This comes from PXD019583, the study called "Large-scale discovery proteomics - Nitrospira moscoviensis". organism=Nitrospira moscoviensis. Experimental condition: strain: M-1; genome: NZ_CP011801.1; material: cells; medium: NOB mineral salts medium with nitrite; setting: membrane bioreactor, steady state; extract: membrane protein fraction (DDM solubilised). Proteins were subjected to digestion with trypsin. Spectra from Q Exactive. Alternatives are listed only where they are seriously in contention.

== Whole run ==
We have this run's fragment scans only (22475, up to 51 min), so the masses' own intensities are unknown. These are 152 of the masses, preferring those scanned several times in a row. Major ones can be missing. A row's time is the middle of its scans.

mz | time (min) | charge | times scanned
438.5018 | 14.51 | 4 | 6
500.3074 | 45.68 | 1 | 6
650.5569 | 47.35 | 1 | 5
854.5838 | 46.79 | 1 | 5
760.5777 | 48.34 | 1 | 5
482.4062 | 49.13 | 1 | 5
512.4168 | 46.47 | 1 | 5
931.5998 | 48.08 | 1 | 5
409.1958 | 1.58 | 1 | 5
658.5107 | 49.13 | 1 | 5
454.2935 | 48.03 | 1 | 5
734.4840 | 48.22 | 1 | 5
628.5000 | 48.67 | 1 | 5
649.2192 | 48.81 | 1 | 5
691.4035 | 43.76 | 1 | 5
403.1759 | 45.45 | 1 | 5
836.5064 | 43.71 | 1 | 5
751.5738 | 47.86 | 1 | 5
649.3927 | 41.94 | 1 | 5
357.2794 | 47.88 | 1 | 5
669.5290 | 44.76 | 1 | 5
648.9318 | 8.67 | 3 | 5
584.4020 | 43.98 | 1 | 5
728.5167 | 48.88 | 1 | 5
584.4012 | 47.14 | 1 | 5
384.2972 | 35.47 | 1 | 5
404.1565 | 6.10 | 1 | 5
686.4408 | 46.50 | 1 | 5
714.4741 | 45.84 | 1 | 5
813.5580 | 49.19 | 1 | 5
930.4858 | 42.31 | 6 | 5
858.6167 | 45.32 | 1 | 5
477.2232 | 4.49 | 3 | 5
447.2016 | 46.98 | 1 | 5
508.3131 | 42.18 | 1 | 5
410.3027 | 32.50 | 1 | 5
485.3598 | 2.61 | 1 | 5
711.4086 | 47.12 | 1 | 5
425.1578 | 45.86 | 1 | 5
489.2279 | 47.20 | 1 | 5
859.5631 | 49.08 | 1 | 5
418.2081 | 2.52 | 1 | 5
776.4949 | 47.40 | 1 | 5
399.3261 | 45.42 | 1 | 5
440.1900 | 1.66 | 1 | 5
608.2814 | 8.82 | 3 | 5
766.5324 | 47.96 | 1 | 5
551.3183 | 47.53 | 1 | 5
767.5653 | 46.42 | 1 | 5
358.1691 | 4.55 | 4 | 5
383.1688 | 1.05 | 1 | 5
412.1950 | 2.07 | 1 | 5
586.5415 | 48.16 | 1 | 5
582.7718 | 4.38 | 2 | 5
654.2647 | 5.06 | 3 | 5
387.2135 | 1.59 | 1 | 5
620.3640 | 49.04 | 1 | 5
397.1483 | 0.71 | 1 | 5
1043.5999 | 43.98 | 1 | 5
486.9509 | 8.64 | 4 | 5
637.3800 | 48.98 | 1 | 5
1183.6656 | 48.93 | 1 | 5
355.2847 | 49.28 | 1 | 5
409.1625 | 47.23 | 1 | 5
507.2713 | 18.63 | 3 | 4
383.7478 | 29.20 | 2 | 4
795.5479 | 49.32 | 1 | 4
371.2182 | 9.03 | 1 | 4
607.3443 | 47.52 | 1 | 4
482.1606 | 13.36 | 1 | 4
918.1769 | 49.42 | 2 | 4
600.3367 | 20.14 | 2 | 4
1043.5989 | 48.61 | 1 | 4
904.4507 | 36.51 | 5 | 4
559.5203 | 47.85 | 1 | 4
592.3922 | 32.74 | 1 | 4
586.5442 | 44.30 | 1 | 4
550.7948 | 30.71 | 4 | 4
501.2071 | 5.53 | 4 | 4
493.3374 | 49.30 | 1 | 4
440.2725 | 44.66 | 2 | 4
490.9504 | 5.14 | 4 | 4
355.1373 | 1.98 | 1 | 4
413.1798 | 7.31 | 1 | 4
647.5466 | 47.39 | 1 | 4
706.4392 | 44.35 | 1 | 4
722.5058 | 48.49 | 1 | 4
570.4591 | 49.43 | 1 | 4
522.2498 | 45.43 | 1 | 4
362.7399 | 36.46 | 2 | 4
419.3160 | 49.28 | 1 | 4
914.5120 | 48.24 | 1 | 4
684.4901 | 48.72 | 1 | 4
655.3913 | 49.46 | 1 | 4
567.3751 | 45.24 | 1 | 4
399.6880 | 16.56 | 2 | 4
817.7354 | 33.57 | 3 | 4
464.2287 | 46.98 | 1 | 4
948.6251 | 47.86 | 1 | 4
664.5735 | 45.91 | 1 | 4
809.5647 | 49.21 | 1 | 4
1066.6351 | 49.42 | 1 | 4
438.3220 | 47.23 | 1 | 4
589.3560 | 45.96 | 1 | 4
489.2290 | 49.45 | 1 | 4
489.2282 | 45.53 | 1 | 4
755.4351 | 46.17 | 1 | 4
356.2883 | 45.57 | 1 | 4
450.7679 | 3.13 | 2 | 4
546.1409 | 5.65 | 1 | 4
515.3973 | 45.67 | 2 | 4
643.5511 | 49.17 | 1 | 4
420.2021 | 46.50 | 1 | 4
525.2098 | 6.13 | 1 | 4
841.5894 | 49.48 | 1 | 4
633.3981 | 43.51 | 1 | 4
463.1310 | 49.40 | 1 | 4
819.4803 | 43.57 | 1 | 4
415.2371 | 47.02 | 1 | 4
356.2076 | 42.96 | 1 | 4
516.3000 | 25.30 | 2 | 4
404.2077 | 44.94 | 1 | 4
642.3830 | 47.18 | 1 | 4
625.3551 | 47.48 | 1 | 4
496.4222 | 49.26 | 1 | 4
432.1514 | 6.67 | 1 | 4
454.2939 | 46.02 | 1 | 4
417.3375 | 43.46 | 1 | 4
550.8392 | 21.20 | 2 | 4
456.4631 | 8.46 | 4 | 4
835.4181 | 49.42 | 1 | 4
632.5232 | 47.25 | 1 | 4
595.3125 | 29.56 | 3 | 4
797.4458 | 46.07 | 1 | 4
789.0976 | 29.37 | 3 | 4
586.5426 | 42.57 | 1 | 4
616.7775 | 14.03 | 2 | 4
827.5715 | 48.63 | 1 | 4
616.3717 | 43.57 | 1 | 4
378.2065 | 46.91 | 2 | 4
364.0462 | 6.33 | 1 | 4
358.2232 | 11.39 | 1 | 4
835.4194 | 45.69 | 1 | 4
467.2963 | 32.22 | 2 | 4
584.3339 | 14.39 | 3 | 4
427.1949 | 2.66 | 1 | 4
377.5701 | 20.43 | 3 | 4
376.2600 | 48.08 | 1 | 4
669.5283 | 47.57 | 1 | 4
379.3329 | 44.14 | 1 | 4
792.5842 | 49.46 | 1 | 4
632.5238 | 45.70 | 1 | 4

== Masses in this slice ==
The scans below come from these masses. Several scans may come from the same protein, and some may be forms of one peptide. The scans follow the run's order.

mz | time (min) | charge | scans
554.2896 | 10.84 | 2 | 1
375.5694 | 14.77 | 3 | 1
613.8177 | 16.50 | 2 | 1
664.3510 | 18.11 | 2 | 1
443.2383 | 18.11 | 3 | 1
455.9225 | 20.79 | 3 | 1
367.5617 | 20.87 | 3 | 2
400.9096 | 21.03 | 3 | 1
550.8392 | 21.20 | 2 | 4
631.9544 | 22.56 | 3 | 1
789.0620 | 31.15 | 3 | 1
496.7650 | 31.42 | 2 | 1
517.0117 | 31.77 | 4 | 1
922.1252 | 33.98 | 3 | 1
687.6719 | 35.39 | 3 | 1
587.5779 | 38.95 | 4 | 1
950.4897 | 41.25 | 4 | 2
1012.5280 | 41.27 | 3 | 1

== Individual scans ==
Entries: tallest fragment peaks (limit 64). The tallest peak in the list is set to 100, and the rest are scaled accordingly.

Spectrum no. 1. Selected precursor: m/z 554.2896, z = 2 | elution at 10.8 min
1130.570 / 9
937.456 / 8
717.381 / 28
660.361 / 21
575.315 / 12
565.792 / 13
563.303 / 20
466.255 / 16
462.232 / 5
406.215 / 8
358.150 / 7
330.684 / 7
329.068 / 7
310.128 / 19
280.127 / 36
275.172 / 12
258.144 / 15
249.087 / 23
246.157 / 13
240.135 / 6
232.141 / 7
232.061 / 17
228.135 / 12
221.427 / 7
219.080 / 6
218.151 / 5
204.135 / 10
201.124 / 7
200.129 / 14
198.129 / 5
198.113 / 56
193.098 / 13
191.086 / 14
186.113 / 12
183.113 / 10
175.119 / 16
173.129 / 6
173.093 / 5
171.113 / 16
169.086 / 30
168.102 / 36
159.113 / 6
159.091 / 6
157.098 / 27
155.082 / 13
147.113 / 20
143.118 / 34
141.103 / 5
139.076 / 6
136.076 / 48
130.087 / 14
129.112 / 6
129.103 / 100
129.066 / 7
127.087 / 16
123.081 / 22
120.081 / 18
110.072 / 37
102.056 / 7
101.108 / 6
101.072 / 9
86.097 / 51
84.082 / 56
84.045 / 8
Best hit: GLGYGPPPHGR (confidence 99%)
Source protein: Putative Molybdate ABC transporter, periplasmic binding protein (NITMOv2_1526, A0A0K2GAG1)
Peaks accounted for:
ion	m/z
L/I immonium	86.097
H immonium	110.072
Y immonium	136.076
a2	143.118
b2	171.113
y1	175.119
b3	228.135
y2	232.141
y6(2+)	330.684
y4	466.255
y5	563.303
y6	660.361
y7	717.381
y9	937.456

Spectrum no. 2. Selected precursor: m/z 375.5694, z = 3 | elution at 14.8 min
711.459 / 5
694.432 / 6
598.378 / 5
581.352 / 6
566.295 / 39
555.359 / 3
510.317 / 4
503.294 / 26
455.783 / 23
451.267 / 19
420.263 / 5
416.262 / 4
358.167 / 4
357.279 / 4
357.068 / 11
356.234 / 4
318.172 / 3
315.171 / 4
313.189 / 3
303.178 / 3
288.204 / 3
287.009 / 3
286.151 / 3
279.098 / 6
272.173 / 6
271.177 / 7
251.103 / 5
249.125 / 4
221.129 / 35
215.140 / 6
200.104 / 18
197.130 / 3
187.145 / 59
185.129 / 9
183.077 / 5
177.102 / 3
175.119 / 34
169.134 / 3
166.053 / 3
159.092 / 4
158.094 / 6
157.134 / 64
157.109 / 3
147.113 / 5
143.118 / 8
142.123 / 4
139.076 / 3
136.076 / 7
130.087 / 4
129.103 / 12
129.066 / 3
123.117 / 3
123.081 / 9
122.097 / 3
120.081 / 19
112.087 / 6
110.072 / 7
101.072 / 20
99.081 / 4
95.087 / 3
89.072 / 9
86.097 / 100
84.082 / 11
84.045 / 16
Best hit: TLAQLAVRPR (confidence 99%)
Source protein: Putative Glutathione-regulated potassium-efflux system (NITMOv2_4520, A0A0K2GJ47)
Peaks accounted for:
ion	m/z
Q-NH3 immonium	84.045
L/I immonium	86.097
Q immonium	101.072
R-NH3 immonium	112.087
y1-H2O	157.109
y1-NH3	158.094
y1	175.119
a2	187.145
b2-H2O	197.130
b2	215.140
y2	272.173
LAQ internal	313.189
y6(2+)	356.234
y7(2+)	420.263
y8(2+)	455.783
y4-NH3	510.317
y5-NH3	581.352
y5	598.378
y6-NH3	694.432
y6	711.459

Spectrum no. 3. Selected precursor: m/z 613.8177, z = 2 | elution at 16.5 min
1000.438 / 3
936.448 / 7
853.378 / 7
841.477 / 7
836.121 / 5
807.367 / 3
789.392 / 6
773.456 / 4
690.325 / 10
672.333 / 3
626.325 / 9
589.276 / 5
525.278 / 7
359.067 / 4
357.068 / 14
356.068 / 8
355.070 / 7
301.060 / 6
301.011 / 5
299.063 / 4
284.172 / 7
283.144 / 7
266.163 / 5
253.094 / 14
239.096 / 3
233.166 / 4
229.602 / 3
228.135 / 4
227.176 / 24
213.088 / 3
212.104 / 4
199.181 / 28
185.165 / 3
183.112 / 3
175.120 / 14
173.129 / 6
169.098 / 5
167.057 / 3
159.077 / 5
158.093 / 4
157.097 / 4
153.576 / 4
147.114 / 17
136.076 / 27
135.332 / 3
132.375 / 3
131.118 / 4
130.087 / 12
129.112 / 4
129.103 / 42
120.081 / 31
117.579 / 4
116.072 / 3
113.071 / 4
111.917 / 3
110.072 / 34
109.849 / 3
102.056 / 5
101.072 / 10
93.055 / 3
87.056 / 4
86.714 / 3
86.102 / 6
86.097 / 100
Best hit: ILFYTGM[Oxidation]THK (confidence 99%)
Source protein: Elongation factor G (fusA, A0A0K2G9I2)
Peaks accounted for:
ion	m/z
L/I immonium	86.097
H immonium	110.072
F immonium	120.081
y1-H2O	129.103
y1-NH3	130.087
Y immonium	136.076
y1	147.114
TG internal	159.077
a2	199.181
b2	227.176
y2-H2O	266.163
y2	284.172
y5-CH4SO	525.278
y5	589.276
y6-CH4SO	626.325
y6	690.325
y7-CH4SO	789.392

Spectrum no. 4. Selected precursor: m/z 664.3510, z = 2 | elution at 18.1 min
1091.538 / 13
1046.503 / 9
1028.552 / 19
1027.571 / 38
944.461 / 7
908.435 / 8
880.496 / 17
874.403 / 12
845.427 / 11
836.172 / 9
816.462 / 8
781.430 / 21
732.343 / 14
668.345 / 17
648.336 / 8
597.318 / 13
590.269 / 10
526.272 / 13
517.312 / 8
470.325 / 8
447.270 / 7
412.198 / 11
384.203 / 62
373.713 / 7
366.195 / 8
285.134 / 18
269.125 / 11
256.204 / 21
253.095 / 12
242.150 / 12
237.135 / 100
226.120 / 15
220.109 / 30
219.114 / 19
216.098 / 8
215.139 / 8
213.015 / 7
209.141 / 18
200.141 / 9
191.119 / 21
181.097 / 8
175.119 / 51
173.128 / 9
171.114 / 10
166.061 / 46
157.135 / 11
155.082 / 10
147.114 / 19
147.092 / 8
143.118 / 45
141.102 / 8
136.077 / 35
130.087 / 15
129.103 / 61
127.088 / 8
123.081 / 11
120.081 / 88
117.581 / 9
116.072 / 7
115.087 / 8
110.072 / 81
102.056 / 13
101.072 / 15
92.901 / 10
Best hit: VHFVLAAPGM[Oxidation]NR (confidence 99%)
Source protein: Lipoprotein (NITMOv2_1527, A0A0K2GBJ4)
Peaks accounted for:
ion	m/z
H immonium	110.072
F immonium	120.081
y1	175.119
a2	209.141
APG internal	226.120
b2	237.135
b3-H2O	366.195
b3	384.203
y5-CH4SO	526.272
y5	590.269
y7-CH4SO	668.345
y7	732.343
y8-CH4SO	781.430
y8	845.427
y9-CH4SO	880.496
y10-CH4SO	1027.571

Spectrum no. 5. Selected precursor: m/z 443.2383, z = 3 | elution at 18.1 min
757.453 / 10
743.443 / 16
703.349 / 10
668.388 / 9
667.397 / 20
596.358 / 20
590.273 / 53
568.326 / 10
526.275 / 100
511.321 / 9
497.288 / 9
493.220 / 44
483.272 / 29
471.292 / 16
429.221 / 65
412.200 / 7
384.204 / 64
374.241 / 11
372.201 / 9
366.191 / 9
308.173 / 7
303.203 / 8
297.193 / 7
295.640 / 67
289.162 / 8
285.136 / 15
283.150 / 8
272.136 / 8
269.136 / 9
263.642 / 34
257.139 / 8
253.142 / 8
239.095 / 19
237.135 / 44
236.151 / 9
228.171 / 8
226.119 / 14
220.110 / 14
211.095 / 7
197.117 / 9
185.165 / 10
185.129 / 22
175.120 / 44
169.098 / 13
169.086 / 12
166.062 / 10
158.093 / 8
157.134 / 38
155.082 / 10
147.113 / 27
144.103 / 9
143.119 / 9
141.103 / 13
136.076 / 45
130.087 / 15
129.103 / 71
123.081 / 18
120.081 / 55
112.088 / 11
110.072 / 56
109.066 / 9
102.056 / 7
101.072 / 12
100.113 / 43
The same neutral mass as scan 4, in a different charge state and at about the same time. Shared peaks include that scan's b2, b3, y1 and y5.
Best hit: VHFVLAAPGM[Oxidation]NR (confidence 99%)
Source protein: Lipoprotein (NITMOv2_1527, A0A0K2GBJ4)
Peaks accounted for:
ion	m/z
H immonium	110.072
R-NH3 immonium	112.088
F immonium	120.081
y1-NH3	158.093
y1	175.120
APG internal	226.119
b2	237.135
y5-CH4SO(2+)	263.642
y2-NH3	272.136
y2	289.162
y5(2+)	295.640
b3-H2O	366.191
y3-CH4SO	372.201
b3	384.204
y4-CH4SO	429.221
b4	483.272
y4	493.220
HFVL internal	497.288
y5-CH4SO	526.275
y5	590.273
b5	596.358
b6	667.397

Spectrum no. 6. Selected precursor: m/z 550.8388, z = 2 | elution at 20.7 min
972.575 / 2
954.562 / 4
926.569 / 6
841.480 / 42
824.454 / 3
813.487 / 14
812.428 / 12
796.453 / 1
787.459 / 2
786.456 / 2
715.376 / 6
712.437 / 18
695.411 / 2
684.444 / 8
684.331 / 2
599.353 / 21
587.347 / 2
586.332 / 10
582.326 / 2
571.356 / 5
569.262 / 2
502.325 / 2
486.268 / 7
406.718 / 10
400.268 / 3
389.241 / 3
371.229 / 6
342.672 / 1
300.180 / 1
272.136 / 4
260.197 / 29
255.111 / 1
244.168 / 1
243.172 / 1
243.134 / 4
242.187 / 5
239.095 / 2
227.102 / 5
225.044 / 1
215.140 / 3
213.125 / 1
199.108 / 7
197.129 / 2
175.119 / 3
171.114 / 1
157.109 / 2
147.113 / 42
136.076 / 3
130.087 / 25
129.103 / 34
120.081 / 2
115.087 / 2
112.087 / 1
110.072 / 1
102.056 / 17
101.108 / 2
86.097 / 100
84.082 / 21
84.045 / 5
Best hit: KKQVEVEIK (confidence 98%)
Source protein: Uncharacterized protein (NITMOv2_3568, A0A0K2GG83)
Peaks accounted for:
ion	m/z
E-H2O immonium	84.045
K-NH3 immonium	84.082
L/I immonium	86.097
a1	101.108
E immonium	102.056
y1-H2O	129.103
y1-NH3	130.087
y1	147.113
EI-CO internal	215.140
y2-H2O	242.187
EI internal	243.134
y2-NH3	243.172
y2	260.197
y3-H2O	371.229
y3	389.241
a6	684.444
b6-NH3	695.411
b6	712.437
a7	813.487
b7-NH3	824.454
b7	841.480
a8	926.569
b8	954.562
y8	972.575

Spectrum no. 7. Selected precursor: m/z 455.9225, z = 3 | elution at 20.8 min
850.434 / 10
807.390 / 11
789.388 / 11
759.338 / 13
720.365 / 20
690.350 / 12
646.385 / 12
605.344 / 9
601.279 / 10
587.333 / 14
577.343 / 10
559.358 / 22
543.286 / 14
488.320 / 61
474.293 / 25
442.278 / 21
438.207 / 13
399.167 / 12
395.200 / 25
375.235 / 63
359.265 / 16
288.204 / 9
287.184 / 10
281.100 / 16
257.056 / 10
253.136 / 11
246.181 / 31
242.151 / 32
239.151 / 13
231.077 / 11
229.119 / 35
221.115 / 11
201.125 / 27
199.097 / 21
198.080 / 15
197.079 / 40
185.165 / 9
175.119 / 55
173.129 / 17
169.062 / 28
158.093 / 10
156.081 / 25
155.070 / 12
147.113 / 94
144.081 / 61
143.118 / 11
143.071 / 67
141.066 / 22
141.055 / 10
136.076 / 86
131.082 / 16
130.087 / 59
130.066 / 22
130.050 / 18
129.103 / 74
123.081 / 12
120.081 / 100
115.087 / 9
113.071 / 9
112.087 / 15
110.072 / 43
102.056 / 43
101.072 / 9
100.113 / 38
Best hit: VRVSYDSALSLR (confidence 99%)
Source protein: Putative Molybdate ABC transporter, periplasmic binding protein (NITMOv2_1526, A0A0K2GAG1)
Peaks accounted for:
ion	m/z
R-NH3 immonium	112.087
Y immonium	136.076
y1-NH3	158.093
y1	175.119
b2-NH3	239.151
y2	288.204
y3	375.235
b7-H2O(2+)	395.200
b4	442.278
y4	488.320
y5	559.358
a5	577.343
b5-H2O	587.333
b5	605.344
y6	646.385
b6	720.365
b7-H2O	789.388
b7	807.390

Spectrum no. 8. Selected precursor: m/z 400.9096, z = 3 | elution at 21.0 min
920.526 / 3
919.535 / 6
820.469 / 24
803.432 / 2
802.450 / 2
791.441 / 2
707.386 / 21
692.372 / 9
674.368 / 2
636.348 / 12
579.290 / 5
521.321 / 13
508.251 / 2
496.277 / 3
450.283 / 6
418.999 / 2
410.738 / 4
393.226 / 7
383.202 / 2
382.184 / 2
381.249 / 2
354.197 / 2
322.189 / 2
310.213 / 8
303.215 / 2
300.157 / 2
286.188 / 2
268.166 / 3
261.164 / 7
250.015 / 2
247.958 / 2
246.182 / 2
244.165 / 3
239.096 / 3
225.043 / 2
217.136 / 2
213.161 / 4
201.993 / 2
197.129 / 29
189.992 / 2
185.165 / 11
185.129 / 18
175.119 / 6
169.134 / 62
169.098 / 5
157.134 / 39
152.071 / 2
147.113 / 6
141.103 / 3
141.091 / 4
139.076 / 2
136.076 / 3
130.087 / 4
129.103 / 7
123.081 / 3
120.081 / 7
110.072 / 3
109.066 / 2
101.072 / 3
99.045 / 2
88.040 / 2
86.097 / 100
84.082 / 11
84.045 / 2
Best hit: LAPVLADAFRK (confidence 99%)
Source protein: Lipoprotein (NITMOv2_1527, A0A0K2GBJ4)
Peaks accounted for:
ion	m/z
K-NH3 immonium	84.082
L/I immonium	86.097
D immonium	88.040
F immonium	120.081
y1-H2O	129.103
y1-NH3	130.087
AP-CO internal	141.103
y1	147.113
a2	157.134
AP internal	169.098
PV-CO internal	169.134
b2	185.129
VL-CO internal	185.165
PV internal	197.129
VL internal	213.161
y4(2+)	261.164
APV internal	268.166
y2-NH3	286.188
LAD internal	300.157
y2	303.215
PVL internal	310.213
y6(2+)	354.197
b4	381.249
y7(2+)	410.738
y3	450.283
PVLAD internal	496.277
y4	521.321
y5	636.348
y6	707.386
y7	820.469
y8	919.535

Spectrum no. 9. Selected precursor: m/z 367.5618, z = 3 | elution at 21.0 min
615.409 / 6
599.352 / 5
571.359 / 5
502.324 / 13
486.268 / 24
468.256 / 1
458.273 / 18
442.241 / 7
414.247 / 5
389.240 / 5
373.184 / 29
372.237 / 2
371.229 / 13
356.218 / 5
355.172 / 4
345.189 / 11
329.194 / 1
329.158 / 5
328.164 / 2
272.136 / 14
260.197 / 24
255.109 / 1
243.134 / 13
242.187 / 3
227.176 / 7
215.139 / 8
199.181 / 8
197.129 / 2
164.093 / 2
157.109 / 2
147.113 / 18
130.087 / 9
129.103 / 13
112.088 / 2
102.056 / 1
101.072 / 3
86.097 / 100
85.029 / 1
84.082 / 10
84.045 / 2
The same neutral mass as scan 6, in a different charge state and at about the same time. Recurring here: scan 6's y1, y2 and y3.
Best hit: KKQVEVEIK (confidence 98%)
Source protein: Uncharacterized protein (NITMOv2_3568, A0A0K2GG83)
Peaks accounted for:
ion	m/z
E-H2O immonium	84.045
K-NH3 immonium	84.082
L/I immonium	86.097
Q immonium	101.072
E immonium	102.056
b2(2+)	129.103
y1-NH3	130.087
y1	147.113
EI-CO internal	215.139
y2-H2O	242.187
EI internal	243.134
y2	260.197
y3-H2O	371.229
y3	389.240
y5-H2O	599.352

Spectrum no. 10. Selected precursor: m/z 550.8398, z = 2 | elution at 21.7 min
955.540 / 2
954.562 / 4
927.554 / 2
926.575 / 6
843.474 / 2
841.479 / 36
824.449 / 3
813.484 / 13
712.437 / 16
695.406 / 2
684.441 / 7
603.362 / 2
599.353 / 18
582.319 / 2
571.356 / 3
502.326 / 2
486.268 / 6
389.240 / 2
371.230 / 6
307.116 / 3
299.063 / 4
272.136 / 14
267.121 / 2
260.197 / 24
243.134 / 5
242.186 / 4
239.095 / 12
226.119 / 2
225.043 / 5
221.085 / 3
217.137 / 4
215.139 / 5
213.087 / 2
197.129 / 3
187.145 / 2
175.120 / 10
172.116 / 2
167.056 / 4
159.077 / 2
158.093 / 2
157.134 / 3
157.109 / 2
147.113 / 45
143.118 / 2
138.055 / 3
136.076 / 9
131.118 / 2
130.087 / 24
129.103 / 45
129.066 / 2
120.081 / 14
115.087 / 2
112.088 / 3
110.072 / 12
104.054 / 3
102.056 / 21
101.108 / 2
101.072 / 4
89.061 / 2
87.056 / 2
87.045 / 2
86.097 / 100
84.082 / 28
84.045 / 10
The same neutral mass as scan 9, in a different charge state. The peaks in common include that scan's y1, y2 and y3.
Best hit: KKQVEVEIK (confidence 90%)
Source protein: Uncharacterized protein (NITMOv2_3568, A0A0K2GG83)
Peaks accounted for:
ion	m/z
E-H2O immonium	84.045
K-NH3 immonium	84.082
L/I immonium	86.097
Q immonium	101.072
a1	101.108
E immonium	102.056
y1-H2O	129.103
y1-NH3	130.087
y1	147.113
EI-CO internal	215.139
y2-H2O	242.186
EI internal	243.134
y2	260.197
y3-H2O	371.230
y3	389.240
a6	684.441
b6-NH3	695.406
b6	712.437
a7	813.484
b7-NH3	824.449
b7	841.479
b8	954.562
y8-NH3	955.540

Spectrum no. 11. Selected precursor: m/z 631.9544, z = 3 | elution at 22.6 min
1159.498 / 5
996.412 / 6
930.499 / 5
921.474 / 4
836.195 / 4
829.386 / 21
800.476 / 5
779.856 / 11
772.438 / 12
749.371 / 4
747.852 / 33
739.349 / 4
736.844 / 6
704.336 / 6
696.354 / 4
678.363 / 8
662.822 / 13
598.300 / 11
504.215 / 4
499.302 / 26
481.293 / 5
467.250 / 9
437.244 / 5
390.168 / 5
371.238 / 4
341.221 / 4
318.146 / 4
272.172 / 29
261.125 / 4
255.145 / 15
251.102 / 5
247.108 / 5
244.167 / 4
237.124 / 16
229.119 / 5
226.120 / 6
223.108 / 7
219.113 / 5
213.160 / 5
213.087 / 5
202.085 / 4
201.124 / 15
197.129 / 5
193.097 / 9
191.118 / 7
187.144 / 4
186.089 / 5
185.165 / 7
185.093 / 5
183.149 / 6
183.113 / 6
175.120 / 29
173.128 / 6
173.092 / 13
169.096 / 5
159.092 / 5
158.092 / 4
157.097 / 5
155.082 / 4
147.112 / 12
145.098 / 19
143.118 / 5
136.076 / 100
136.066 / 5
Best hit: ATYSM[Oxidation]EFDRYDQVPR (confidence 99%)
Source protein: Elongation factor G (fusA, A0A0K2G9I2)
Peaks accounted for:
ion	m/z
Y immonium	136.076
a2	145.098
b2-H2O	155.082
y1-NH3	158.092
b2	173.092
y1	175.120
VP internal	197.129
YS-CO internal	223.108
YS internal	251.102
y2-NH3	255.145
y2	272.172
b3-H2O	318.146
y3	371.238
y7(2+)	467.250
y4-H2O	481.293
y4	499.302
y9(2+)	598.300
y10(2+)	662.822
y12-CH4SO(2+)	747.852
y12(2+)	779.856

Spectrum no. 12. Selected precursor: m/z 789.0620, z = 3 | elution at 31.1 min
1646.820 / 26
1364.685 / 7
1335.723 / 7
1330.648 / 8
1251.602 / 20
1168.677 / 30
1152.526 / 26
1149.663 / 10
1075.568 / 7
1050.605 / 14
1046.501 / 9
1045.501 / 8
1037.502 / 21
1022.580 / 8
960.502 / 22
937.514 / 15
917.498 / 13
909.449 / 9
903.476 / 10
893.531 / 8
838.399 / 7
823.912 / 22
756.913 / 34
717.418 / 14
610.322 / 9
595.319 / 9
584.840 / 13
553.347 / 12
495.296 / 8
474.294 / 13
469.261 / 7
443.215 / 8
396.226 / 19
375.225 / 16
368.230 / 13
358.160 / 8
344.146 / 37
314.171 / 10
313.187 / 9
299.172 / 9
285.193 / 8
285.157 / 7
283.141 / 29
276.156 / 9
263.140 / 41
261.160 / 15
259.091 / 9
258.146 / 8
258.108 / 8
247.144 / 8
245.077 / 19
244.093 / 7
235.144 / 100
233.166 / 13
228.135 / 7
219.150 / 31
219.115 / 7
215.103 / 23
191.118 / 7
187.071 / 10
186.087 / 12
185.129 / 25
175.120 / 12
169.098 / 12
Best hit: YVVDEIPANLVDQANEYREK (confidence 99%)
Source protein: Elongation factor G (fusA, A0A0K2G9I2)
Peaks accounted for:
ion	m/z
a2	235.144
y2-H2O	258.146
b2	263.140
y2	276.156
PAN internal	283.141
ANL internal	299.172
VDE internal	344.146
DEI internal	358.160
IPAN internal	396.226
PANLV internal	495.296
y4	595.319
PANLVD internal	610.322
y14(2+)	823.912
y6	838.399
y7	909.449
y8	1037.502
y9	1152.526
y10	1251.602
y11	1364.685
y14	1646.820
Likely interfering peptide: ALEEPIRQIVANAGGEGSVVVEK, 3+, precursor 789.10. Ions: b2 185.129, b3 314.171, y3 375.225, b4 443.215, y4 474.294, y7 717.418, y9 903.476, b8 937.514, y10 960.502, b10 1149.663

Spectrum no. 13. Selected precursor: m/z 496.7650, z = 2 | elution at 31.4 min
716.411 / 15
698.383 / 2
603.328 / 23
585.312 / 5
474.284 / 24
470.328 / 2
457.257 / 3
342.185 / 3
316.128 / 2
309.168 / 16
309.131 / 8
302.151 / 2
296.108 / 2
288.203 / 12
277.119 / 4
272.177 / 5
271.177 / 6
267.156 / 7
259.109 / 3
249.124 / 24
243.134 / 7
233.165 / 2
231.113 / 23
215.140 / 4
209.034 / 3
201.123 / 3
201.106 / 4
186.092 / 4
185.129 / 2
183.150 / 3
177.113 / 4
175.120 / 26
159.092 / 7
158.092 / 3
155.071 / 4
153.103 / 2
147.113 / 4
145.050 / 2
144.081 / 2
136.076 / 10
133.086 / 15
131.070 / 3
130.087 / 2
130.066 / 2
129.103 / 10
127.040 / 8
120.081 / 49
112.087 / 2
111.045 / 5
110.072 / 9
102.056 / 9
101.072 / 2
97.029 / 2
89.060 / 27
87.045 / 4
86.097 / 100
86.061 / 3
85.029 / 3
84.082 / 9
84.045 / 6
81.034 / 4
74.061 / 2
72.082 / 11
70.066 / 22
Best hit: EFLEWIR (confidence 99%)
Source protein: Putative Molybdate ABC transporter, periplasmic binding protein (NITMOv2_1526, A0A0K2GAG1)
Peaks accounted for:
ion	m/z
E-H2O immonium	84.045
L/I immonium	86.097
a1	102.056
R-NH3 immonium	112.087
F immonium	120.081
y1-NH3	158.092
W immonium	159.092
y1	175.120
LE-CO internal	215.140
LE internal	243.134
a2	249.124
b2-H2O	259.109
y2-NH3	271.177
b2	277.119
y2	288.203
EW internal	316.128
y3-NH3	457.257
y3	474.284
y4-H2O	585.312
y4	603.328
y5	716.411

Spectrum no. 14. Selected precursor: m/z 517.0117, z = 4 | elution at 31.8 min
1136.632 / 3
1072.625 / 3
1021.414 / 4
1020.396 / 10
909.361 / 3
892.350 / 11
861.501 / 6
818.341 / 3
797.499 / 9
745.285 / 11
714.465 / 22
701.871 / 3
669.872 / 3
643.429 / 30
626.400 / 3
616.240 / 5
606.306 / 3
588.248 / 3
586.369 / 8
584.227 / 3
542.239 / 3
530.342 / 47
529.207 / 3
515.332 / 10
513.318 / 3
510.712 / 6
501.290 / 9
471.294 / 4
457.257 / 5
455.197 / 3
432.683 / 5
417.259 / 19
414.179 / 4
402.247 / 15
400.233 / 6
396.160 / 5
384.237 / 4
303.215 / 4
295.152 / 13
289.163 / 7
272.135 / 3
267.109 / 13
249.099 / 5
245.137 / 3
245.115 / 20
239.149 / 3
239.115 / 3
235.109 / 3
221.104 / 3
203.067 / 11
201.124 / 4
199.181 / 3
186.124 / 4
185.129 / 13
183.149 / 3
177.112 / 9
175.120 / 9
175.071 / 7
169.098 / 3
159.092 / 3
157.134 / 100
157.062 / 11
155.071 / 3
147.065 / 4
Best hit: AISDFEHEFQM[Oxidation]ALINRK (confidence 99%)
Source protein: Phosphopantetheine adenylyltransferase (coaD, A0A0K2GC93)
Peaks accounted for:
ion	m/z
a2	157.134
SD-CO internal	175.071
b2	185.129
IS internal	201.124
SD internal	203.067
EH-CO internal	239.115
EH-H2O internal	249.099
EH internal	267.109
y2	303.215
INR internal	384.237
y3-NH3	400.233
FEH internal	414.179
y3	417.259
y4-NH3	513.318
DFEH internal	529.207
y4	530.342
HEFQ internal	542.239
y5-NH3	626.400
y5	643.429
y11-CH4SO(2+)	669.872
y11(2+)	701.871
y6	714.465
y7-CH4SO	797.499
y7	861.501
y9-CH4SO	1072.625
y9	1136.632

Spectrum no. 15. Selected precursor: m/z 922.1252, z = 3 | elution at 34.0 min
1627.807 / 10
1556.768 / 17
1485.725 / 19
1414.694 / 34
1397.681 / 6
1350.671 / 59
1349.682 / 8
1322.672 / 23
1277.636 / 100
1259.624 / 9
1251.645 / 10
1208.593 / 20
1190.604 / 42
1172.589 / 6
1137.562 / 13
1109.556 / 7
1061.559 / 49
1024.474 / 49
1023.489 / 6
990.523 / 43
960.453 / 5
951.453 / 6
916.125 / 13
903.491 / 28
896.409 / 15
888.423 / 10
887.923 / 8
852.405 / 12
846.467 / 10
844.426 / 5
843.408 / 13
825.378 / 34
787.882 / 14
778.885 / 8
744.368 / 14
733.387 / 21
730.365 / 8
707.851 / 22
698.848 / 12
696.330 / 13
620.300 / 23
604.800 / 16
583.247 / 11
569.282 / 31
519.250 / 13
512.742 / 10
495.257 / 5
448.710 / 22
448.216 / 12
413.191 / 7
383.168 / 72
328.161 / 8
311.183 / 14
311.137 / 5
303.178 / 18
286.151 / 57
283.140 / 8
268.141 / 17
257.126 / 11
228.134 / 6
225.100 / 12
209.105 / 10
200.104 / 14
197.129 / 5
Best hit: unidentified

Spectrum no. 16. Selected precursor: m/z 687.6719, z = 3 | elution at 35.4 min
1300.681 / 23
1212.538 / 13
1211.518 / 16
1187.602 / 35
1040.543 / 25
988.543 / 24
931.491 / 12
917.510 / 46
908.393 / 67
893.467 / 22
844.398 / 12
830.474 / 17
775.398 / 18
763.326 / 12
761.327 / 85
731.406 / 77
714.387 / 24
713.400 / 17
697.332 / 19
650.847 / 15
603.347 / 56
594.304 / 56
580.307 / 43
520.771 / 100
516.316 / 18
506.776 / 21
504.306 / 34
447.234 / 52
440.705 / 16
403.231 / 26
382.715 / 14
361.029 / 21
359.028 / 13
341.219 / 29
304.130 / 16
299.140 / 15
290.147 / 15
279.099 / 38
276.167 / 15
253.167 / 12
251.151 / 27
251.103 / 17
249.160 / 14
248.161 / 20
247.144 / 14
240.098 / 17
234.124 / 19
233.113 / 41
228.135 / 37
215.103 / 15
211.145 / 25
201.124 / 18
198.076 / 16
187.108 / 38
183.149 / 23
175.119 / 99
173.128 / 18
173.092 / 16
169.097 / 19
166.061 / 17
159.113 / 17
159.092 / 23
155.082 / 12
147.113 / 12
Best hit: M[Oxidation]DRVGADFYASVQSIIDR with an M+2 precursor (confidence 99%)
Source protein: Elongation factor G (fusA, A0A0K2G9I2)
Peaks accounted for:
ion	m/z
y1	175.119
VGA internal	228.135
y2	290.147
y3	403.231
y4	516.316
y5	603.347
b7-CH4SO	697.332
y6-H2O	713.400
y6-NH3	714.387
y6	731.406
b7	761.327
y7	830.474
b8-CH4SO	844.398
b8	908.393
y8	917.510
y9	988.543
b11-H2O	1211.518

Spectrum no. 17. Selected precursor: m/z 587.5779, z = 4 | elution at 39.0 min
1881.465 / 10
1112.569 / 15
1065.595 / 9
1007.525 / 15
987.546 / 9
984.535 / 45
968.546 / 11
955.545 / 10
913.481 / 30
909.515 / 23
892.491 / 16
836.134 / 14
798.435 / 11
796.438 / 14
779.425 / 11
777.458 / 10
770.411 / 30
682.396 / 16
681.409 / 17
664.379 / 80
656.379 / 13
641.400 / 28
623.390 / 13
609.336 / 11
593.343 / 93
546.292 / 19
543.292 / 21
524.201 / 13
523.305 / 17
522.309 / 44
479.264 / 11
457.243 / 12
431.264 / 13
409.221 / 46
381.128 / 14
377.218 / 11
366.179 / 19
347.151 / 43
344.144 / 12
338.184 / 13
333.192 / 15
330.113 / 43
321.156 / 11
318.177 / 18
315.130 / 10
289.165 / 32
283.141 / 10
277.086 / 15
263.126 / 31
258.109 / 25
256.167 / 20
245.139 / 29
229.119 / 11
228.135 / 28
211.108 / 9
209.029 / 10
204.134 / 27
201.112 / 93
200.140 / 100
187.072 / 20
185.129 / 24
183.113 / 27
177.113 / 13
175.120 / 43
Best hit: NLTGRLDIAADAAGVLDHLLNGK (confidence 90%)
Source protein: Putative Molybdate ABC transporter, periplasmic binding protein (NITMOv2_1526, A0A0K2GAG1)
Peaks accounted for:
ion	m/z
a2	200.140
y2	204.134
b2-NH3	211.108
b2	228.135
IAA internal	256.167
AAD internal	258.109
DAAG internal	315.130
y3	318.177
LDH internal	366.179
y4	431.264
LDHL internal	479.264
y6-NH3	664.379
y6	681.409
b7	770.411
y7	796.438
y8-NH3	892.491
y8	909.515
y10	1065.595

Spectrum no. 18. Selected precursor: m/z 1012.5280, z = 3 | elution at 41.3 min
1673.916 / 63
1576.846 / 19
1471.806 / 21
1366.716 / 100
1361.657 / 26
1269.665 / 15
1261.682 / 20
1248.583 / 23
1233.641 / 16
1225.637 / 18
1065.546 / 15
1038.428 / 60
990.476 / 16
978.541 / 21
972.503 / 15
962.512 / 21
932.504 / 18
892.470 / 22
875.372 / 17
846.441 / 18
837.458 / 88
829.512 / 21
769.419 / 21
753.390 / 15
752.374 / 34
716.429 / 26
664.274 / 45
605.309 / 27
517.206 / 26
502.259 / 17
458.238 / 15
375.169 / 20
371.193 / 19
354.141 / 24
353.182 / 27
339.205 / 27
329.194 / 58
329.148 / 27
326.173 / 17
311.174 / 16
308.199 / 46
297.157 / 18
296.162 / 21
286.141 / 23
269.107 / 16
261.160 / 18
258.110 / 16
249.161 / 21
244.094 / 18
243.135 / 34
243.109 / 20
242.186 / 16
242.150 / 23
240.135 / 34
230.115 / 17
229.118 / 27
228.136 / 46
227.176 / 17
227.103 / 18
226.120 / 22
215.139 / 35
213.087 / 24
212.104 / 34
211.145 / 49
Best hit: TDHYFPNYPLLPPLPGSFLLFFEPGR with an M+1 precursor (confidence 99%)
Source protein: Lipoprotein (NITMOv2_1527, A0A0K2GBJ4)
Peaks accounted for:
ion	m/z
LPP internal	308.199
y3	329.194
b3	354.141
PNY internal	375.169
y4	458.238
b4	517.206
y5	605.309
b5	664.274
y6	752.374
y15(2+)	837.458
b7	875.372
y8	978.541
b8	1038.428
b10	1248.583
y11	1269.665
b11	1361.657
y12	1366.716
y14	1576.846
y15	1673.916

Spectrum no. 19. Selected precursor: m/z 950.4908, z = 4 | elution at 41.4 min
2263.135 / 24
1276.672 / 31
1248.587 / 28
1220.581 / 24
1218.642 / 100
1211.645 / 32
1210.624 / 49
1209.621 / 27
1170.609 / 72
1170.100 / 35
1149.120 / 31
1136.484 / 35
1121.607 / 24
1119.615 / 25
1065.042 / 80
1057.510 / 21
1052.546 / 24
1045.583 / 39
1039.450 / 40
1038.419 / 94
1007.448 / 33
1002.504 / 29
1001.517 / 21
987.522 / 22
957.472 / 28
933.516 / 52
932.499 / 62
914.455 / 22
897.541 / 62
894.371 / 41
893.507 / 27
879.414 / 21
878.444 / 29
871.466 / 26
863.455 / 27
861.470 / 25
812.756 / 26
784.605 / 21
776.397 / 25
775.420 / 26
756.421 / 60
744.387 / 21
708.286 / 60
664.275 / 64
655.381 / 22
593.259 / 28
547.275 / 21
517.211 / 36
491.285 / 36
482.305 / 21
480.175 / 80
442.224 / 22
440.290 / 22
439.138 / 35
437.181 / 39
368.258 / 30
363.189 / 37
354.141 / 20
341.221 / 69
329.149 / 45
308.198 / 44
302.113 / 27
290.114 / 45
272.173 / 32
Best hit: TDHYFPNYPLLPPLPGSFLLFFEPGRFWASDR with an M+2 precursor (confidence 90%)
Source protein: Lipoprotein (NITMOv2_1527, A0A0K2GBJ4)
Peaks accounted for:
ion	m/z
LPP internal	308.198
b3	354.141
b4	517.211
GRFW internal	547.275
b5	664.275
y21(3+)	812.756
b8	1038.419
y18(2+)	1065.042
y20(2+)	1170.100
y20(2+) isotope	1170.609
y21-H2O(2+)	1209.621
y21(2+)	1218.642
y10	1220.581
b10	1248.587

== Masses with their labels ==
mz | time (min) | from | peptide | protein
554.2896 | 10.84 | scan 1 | GLGYGPPPHGR | Putative Molybdate ABC transporter, periplasmic binding protein (A0A0K2GAG1)
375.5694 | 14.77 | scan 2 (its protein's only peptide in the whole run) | TLAQLAVRPR | Putative Glutathione-regulated potassium-efflux system (A0A0K2GJ47) (rests on one peptide)
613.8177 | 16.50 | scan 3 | ILFYTGM[Oxidation]THK | fusA
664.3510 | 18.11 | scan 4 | VHFVLAAPGM[Oxidation]NR | Lipoprotein (A0A0K2GBJ4)
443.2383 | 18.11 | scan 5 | VHFVLAAPGM[Oxidation]NR | Lipoprotein (A0A0K2GBJ4)
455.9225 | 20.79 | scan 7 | VRVSYDSALSLR | Putative Molybdate ABC transporter, periplasmic binding protein (A0A0K2GAG1)
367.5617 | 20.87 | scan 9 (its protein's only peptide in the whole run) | KKQVEVEIK | Uncharacterized protein (A0A0K2GG83) (rests on one peptide)
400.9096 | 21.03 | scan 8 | LAPVLADAFRK | Lipoprotein (A0A0K2GBJ4)
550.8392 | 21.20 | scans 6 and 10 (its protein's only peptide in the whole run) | KKQVEVEIK | Uncharacterized protein (A0A0K2GG83) (rests on one peptide)
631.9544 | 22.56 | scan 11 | ATYSM[Oxidation]EFDRYDQVPR | fusA
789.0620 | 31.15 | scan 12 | YVVDEIPANLVDQANEYREK | fusA
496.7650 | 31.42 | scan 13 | EFLEWIR | Putative Molybdate ABC transporter, periplasmic binding protein (A0A0K2GAG1)
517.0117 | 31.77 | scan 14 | AISDFEHEFQM[Oxidation]ALINRK | coaD
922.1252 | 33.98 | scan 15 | no label | -
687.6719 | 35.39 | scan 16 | M[Oxidation]DRVGADFYASVQSIIDR with an M+2 precursor | fusA
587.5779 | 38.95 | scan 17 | NLTGRLDIAADAAGVLDHLLNGK | Putative Molybdate ABC transporter, periplasmic binding protein (A0A0K2GAG1)
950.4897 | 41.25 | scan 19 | TDHYFPNYPLLPPLPGSFLLFFEPGRFWASDR with an M+2 precursor | Lipoprotein (A0A0K2GBJ4)
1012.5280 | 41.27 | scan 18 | TDHYFPNYPLLPPLPGSFLLFFEPGR with an M+1 precursor | Lipoprotein (A0A0K2GBJ4)

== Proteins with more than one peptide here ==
- Scans 1, 7, 13 and 17: 4 peptides of Putative Molybdate ABC transporter, periplasmic binding protein (NITMOv2_1526, A0A0K2GAG1). These scans cover residues 75-86, 190-212, 262-268 and 278-288 of its 294 residues.
- Scans 3, 11, 12 and 16: 4 peptides of Elongation factor G (fusA, A0A0K2G9I2). These scans cover residues 30-39, 137-154, 195-214 and 666-680 of its 693 residues.
- Scans 4, 5, 8, 18 and 19: 4 peptides of Lipoprotein (NITMOv2_1527, A0A0K2GBJ4). These scans cover residues 106-116, 123-134 and 168-199 of its 220 residues.